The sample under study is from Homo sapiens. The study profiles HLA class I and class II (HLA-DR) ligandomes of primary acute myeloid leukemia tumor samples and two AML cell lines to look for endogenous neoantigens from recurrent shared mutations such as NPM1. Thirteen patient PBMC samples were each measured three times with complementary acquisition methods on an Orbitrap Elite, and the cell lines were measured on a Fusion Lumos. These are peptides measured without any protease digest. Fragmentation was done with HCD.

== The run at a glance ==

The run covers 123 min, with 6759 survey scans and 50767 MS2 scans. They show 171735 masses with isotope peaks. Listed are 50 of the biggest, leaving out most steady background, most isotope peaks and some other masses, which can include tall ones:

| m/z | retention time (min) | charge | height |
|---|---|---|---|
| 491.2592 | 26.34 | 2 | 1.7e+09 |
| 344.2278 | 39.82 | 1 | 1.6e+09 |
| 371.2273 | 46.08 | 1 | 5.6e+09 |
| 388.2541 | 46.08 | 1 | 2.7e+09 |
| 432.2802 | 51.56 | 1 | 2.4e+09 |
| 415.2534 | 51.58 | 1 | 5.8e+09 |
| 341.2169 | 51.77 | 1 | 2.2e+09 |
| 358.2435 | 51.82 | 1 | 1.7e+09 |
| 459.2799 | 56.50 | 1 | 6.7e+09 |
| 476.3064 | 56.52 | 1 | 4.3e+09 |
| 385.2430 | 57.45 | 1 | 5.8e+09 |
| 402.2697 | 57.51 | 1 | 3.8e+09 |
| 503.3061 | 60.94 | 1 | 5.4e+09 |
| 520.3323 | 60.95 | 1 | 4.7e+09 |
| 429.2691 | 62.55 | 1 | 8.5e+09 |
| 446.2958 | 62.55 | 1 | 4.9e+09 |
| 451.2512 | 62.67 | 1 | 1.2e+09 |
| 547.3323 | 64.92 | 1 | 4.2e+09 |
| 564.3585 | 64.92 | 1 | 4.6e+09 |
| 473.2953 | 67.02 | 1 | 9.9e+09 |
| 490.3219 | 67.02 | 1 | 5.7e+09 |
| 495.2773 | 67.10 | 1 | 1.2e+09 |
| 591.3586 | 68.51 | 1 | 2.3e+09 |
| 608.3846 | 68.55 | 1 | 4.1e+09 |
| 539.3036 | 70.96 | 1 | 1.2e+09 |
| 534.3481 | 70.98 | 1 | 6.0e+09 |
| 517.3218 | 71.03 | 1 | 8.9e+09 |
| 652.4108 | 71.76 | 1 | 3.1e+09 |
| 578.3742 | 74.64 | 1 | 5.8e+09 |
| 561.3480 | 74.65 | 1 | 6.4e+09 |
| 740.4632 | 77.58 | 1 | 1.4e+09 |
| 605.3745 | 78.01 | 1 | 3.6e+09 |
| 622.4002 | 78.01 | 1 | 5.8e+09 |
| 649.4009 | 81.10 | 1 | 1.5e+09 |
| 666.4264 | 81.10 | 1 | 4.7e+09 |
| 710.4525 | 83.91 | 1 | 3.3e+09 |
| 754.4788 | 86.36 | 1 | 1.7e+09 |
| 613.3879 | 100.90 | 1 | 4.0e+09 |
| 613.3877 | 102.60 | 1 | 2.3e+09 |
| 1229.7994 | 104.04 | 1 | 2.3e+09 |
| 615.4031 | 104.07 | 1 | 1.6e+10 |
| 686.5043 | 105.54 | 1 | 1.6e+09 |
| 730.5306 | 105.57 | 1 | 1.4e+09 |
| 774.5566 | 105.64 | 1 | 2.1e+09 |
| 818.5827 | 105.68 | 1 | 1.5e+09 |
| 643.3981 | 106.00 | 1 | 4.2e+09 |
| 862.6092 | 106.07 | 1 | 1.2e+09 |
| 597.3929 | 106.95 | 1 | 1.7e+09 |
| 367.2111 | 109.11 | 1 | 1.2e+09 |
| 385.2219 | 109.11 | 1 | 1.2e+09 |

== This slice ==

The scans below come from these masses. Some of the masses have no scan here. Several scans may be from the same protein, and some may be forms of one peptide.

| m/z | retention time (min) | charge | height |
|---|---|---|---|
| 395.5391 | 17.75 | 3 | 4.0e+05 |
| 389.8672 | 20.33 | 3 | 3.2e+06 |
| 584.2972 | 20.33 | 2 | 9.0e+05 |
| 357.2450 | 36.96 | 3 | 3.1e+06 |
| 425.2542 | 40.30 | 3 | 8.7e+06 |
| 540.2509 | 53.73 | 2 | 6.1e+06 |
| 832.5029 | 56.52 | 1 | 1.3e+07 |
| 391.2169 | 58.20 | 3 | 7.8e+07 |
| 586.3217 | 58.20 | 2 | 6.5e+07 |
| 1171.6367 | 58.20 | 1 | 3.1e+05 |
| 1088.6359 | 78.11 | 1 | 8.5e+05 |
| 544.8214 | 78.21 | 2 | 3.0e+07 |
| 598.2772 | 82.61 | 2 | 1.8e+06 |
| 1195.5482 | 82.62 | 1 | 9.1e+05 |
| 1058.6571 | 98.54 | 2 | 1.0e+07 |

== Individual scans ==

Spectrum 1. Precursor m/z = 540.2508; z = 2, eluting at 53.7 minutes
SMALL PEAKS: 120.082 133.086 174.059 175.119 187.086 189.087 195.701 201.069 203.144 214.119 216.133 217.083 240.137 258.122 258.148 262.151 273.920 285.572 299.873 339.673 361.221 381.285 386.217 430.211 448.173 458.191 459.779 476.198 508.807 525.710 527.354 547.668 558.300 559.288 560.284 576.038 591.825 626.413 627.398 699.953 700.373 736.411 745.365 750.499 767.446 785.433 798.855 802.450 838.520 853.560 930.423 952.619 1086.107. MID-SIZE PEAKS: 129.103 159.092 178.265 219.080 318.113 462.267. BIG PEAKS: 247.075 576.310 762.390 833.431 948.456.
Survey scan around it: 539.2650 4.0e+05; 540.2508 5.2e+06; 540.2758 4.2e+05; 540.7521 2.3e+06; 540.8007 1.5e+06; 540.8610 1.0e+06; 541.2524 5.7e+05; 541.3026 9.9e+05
Interpreted peaks:
ion	m/z
Imm-W	159.092
y1	175.119
a2	219.080
b2	247.075
internal-AW	258.122
y2	262.151
b3	318.113
y3	361.221
y4	462.267
y5-H2O	558.300
y5-NH3	559.288
y5	576.310
y6-NH3	745.365
y6	762.390
y7	833.431
y8	948.456
Peptide call: MDAWNTVSR
Confidence: 0.99
Source protein: Mitochondrial import inner membrane translocase subunit Tim13 (TIMM13, Q9Y5L4)

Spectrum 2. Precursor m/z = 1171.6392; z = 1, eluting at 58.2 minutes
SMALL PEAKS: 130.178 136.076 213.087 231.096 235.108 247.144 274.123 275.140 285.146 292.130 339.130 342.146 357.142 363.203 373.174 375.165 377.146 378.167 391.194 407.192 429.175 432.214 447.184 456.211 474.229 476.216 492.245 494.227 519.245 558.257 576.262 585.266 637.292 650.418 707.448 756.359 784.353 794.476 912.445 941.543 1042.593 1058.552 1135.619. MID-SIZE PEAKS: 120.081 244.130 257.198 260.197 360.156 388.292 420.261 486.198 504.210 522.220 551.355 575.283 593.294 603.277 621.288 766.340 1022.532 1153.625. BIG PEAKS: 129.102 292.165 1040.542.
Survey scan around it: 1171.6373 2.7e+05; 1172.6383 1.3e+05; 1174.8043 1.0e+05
Interpreted peaks:
ion	m/z
Imm-F	120.081
Imm-Y	136.076
b2	231.096
internal-FS	235.108
internal-SGV	244.130
internal-KK	257.198
y2	260.197
internal-FSG	292.130
internal-YK	292.165
b3	378.167
y3	388.292
internal-SGVY	407.192
internal-YKK	420.261
a5	494.227
b5-H2O	504.210
b5	522.220
y4	551.355
a6	593.294
b6-H2O	603.277
b6	621.288
y5	650.418
y6	707.448
a7	756.359
b7-H2O	766.340
b7	784.353
y7	794.476
b8	912.445
y8	941.543
b9-H2O	1022.532
b9	1040.542
y9	1042.593
p-H2O	1153.625
Peptide call: ETFSGVYKKL
Confidence: 0.99
Source protein: Small ribosomal subunit protein eS7 (RPS7, P62081)

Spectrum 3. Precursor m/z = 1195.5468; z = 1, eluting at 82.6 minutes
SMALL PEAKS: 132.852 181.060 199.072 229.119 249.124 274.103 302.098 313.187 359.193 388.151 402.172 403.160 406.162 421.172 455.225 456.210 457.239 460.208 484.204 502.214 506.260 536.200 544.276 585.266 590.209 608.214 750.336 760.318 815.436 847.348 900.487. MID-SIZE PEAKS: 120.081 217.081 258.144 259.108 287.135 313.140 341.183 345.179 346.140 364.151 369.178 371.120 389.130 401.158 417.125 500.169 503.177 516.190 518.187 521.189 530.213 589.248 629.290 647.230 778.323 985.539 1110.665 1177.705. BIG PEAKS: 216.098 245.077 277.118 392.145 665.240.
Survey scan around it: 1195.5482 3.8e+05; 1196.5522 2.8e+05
Interpreted peaks:
ion	m/z
Imm-F	120.081
a2	217.081
b2	245.077
internal-SGI	258.144
internal-ESG	274.103
internal-SQA	287.135
y3-H2O	313.187
internal-SGIS	345.179
a3	364.151
internal-EFE-H2O	388.151
b3	392.145
internal-EFE	406.162
internal-FESG	421.172
b4	521.189
b5-H2O	590.209
b5	608.214
b6-H2O	647.230
b6	665.240
b7-H2O	760.318
b7	778.323
b8-H2O	847.348
Peptide call: DEFESGISQAL
Confidence: 0.99
Source protein: Small ribosomal subunit protein eS7 (RPS7, P62081)

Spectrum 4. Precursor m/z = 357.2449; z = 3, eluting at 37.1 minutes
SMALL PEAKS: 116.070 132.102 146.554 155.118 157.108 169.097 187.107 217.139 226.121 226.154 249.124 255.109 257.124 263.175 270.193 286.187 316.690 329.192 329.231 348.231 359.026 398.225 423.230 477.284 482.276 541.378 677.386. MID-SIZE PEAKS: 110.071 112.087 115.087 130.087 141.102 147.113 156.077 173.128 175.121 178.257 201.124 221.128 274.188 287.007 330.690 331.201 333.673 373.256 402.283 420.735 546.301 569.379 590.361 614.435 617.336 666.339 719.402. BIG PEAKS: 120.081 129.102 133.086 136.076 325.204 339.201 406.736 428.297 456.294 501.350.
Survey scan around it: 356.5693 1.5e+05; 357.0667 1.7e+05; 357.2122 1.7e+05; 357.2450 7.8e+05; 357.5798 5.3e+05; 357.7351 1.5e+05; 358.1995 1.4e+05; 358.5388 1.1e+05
Interpreted peaks:
ion	m/z
Imm-R-NH3	112.087
y1-H2O	129.102
y1-NH3	130.087
y1	147.113
b2	270.193
y2-NH3	286.187
a3	329.231
y3	402.283
a4	428.297
b4	456.294
y4	501.350
b5	569.379
y5	614.435
Peptide call: RLSVIVVRK
Confidence: 0.99
Source protein: Piwi-like protein 4 (PIWIL4, Q7Z3Z4)

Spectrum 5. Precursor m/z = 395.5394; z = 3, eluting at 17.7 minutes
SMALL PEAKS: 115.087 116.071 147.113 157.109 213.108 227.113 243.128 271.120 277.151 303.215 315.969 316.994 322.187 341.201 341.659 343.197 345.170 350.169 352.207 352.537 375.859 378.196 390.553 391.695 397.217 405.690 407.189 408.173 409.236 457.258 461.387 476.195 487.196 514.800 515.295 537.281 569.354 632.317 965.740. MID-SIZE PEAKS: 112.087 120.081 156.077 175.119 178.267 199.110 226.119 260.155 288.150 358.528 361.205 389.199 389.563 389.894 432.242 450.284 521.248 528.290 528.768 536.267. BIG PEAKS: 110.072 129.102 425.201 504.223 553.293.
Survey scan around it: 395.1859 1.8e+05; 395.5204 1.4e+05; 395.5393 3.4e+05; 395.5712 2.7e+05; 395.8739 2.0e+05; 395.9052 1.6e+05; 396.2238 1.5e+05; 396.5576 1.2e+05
Interpreted peaks:
ion	m/z
Imm-R-NH3	112.087
Imm-F	120.081
y1-H2O	129.102
y1	147.113
a2	260.155
b2-NH3	271.120
y4^2+	277.151
b2	288.150
y2	303.215
y5^2+	341.201
a3	361.205
b3	389.199
internal-CFR	407.189
y3	450.284
b4-NH3	487.196
b4	504.223
y4-NH3	536.267
y4	553.293
b5	632.317
Peptide call: RMTDKCFRK
Confidence: 0.99
Source protein: Mitochondrial import inner membrane translocase subunit Tim13 (TIMM13, Q9Y5L4)

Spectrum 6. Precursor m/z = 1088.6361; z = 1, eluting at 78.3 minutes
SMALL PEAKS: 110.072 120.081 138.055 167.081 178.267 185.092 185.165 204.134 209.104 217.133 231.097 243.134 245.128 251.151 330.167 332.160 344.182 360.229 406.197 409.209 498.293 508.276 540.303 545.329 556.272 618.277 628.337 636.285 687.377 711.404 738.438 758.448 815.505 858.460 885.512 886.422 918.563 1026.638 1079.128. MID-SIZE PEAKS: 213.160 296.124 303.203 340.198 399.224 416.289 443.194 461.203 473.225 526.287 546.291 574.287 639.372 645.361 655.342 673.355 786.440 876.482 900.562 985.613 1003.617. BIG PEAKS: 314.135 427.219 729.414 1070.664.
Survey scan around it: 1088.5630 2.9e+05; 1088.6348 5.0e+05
Interpreted peaks:
ion	m/z
Imm-F	120.081
a2	185.165
y2	204.134
b2	213.160
internal-PSE-H2O	296.124
y3	303.203
internal-PSE	314.135
internal-SEI	330.167
internal-FPS	332.160
b3	360.229
internal-EIVG	399.224
y4	416.289
internal-PSEI	427.219
internal-FPSE	461.203
internal-PSEIV	526.287
y5	545.329
a6	645.361
b6-H2O	655.342
b6	673.355
y7-H2O	711.404
y7	729.414
a7	758.448
b7	786.440
y8	876.482
b8	885.512
Peptide call: LVFPSEIVGK
Confidence: 0.99
Source protein: Small ribosomal subunit protein eS7 (RPS7, P62081)

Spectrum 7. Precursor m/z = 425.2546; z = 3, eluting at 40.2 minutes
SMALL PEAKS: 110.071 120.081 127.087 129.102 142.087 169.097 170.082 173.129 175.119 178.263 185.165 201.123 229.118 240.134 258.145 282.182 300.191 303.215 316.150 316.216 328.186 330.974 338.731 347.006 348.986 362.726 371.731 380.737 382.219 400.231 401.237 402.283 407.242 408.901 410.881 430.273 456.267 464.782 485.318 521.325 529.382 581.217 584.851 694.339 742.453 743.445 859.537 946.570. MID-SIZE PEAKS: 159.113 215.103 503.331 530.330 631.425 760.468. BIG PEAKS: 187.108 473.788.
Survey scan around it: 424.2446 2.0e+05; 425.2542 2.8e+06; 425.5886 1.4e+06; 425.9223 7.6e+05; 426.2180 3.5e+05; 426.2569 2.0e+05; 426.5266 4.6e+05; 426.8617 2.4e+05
Interpreted peaks:
ion	m/z
internal-IS-CO	173.129
y1	175.119
a2	187.108
internal-IS	201.123
b2	215.103
internal-VE	229.118
internal-EK-H2O	240.134
internal-EK	258.145
a3	300.191
y2	303.215
internal-SVE	316.150
y5^2+	316.216
b3	328.186
y6-H2O^2+	371.731
y6^2+	380.737
y3	402.283
y7^2+	430.273
y8-H2O^2+	464.782
y8^2+	473.788
y4-H2O	485.318
y4	503.331
y9-H2O^2+	521.325
y9^2+	530.330
y5	631.425
y6-H2O	742.453
y6-NH3	743.445
y6	760.468
y7	859.537
y8	946.570
Peptide call: DVISVEKTVKR
Confidence: 0.99
Source protein: Integrin-linked kinase-associated serine/threonine phosphatase 2C (ILKAP, Q9H0C8)

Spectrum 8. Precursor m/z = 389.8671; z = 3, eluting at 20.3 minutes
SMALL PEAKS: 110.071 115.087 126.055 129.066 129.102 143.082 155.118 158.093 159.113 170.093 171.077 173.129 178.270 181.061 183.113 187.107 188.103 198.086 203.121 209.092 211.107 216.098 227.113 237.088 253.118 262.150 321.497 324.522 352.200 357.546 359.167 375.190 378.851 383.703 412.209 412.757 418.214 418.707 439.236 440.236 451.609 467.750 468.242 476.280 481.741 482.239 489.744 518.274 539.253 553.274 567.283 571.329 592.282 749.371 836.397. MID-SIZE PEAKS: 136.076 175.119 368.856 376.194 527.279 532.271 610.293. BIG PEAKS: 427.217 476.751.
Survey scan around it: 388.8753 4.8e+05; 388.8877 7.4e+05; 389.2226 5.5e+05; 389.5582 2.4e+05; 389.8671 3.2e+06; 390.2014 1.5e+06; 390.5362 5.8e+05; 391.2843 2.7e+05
Interpreted peaks:
ion	m/z
Imm-Y	136.076
y1-NH3	158.093
internal-VS-CO	159.113
y1	175.119
internal-VS	187.107
a2	188.103
b2-H2O	198.086
b2	216.098
y2	262.150
y3-NH3	359.167
y6-NH3^2+	375.190
y3	376.194
y6^2+	383.703
y7-H2O^2+	418.214
y7-NH3^2+	418.707
y7^2+	427.217
y8-H2O^2+	467.750
y8-NH3^2+	468.242
y8^2+	476.751
y9-H2O^2+	518.274
y9^2+	527.279
y4	539.253
y5-H2O	592.282
y5	610.293
y6-NH3	749.371
y7-NH3	836.397
Peptide call: NTVSRAYNSR
Confidence: 0.99
Source protein: Mitochondrial import inner membrane translocase subunit Tim13 (TIMM13, Q9Y5L4)

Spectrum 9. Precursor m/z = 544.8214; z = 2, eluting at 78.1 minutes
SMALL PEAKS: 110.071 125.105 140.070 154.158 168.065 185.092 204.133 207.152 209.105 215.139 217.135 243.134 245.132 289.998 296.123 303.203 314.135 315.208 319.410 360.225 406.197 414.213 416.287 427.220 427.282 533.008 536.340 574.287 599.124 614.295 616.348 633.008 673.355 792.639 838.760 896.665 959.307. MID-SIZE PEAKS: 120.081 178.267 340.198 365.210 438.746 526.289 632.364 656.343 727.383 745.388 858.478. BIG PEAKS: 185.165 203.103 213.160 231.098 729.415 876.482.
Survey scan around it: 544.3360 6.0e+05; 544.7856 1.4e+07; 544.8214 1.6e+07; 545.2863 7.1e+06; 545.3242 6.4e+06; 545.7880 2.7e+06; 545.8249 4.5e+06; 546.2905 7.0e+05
Same neutral mass as scan 6, in a different charge state and at about the same time. The peaks in common include scan 6's b2, b3, b6, y2, y3, y4, y7 and y8.
Interpreted peaks:
ion	m/z
Imm-F	120.081
internal-PS	185.092
a2	185.165
y2	204.133
b2	213.160
internal-EI-CO	215.139
internal-EI	243.134
internal-PSE-H2O	296.123
y3	303.203
internal-PSE	314.135
b3	360.225
y7^2+	365.210
y4	416.287
internal-PSEI	427.220
y8^2+	438.746
internal-PSEIV	526.289
y6	632.364
b6	673.355
y7	729.415
y8-H2O	858.478
y8	876.482
Peptide call: LVFPSEIVGK
Confidence: 0.99
Source protein: Small ribosomal subunit protein eS7 (RPS7, P62081)

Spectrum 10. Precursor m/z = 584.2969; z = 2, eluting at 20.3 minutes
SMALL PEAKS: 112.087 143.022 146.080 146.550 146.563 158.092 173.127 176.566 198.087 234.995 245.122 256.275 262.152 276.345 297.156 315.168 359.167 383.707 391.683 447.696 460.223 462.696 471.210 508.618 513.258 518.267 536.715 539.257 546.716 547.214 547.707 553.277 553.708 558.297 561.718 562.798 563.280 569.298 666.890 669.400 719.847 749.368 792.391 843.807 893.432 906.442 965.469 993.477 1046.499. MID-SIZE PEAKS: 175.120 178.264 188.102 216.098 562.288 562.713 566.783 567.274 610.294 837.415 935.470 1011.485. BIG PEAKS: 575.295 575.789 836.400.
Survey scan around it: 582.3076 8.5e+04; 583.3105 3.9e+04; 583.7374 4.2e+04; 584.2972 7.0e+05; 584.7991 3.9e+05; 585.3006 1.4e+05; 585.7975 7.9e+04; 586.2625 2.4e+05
The same neutral mass as scan 8, at another charge and at about the same time. Shared peaks include that scan's b2, y1, y2, y4, y5 and y6^2+.
Interpreted peaks:
ion	m/z
Imm-R-NH3	112.087
y1-NH3	158.092
y1	175.120
a2	188.102
b2-H2O	198.087
b2	216.098
y2-NH3	245.122
y2	262.152
b3-H2O	297.156
b3	315.168
y3-NH3	359.167
y6^2+	383.707
y9-H2O^2+	518.267
y4	539.257
b5	558.297
p-H2O^2+	575.295
p-NH3^2+	575.789
y5	610.294
y6-NH3	749.368
b7	792.391
y7-NH3	836.400
b8	906.442
y8-NH3	935.470
b9	993.477
Peptide call: NTVSRAYNSR
Confidence: 0.99
Source protein: Mitochondrial import inner membrane translocase subunit Tim13 (TIMM13, Q9Y5L4)

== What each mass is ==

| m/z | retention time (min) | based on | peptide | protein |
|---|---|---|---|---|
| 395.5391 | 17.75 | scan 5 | RMTDKCFRK | TIMM13 |
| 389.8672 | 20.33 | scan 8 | NTVSRAYNSR | TIMM13 |
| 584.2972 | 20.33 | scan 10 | NTVSRAYNSR | TIMM13 |
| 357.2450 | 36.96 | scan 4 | RLSVIVVRK | PIWIL4 |
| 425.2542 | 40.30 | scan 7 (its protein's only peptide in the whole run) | DVISVEKTVKR | ILKAP (rests on one peptide) |
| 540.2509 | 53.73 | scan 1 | MDAWNTVSR | TIMM13 |
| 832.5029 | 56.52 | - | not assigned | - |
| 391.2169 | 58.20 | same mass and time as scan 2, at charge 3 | ETFSGVYKKL | RPS7 |
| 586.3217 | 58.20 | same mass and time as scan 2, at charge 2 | ETFSGVYKKL | RPS7 |
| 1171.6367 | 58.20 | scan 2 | ETFSGVYKKL | RPS7 |
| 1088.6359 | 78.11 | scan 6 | LVFPSEIVGK | RPS7 |
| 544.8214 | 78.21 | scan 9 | LVFPSEIVGK | RPS7 |
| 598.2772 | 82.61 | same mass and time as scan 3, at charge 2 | DEFESGISQAL | RPS7 |
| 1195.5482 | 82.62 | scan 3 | DEFESGISQAL | RPS7 |
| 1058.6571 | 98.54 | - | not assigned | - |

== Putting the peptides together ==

- Scans 1, 5, 8 and 10: 3 peptides of Mitochondrial import inner membrane translocase subunit Tim13 (TIMM13, Q9Y5L4). These scans cover residues 41-49 and 74-87 of its 95 residues.
- Scans 2, 3, 6 and 9: 3 peptides of Small ribosomal subunit protein eS7 (RPS7, P62081). These scans cover residues 17-27, 133-142 and 171-180 of its 194 residues.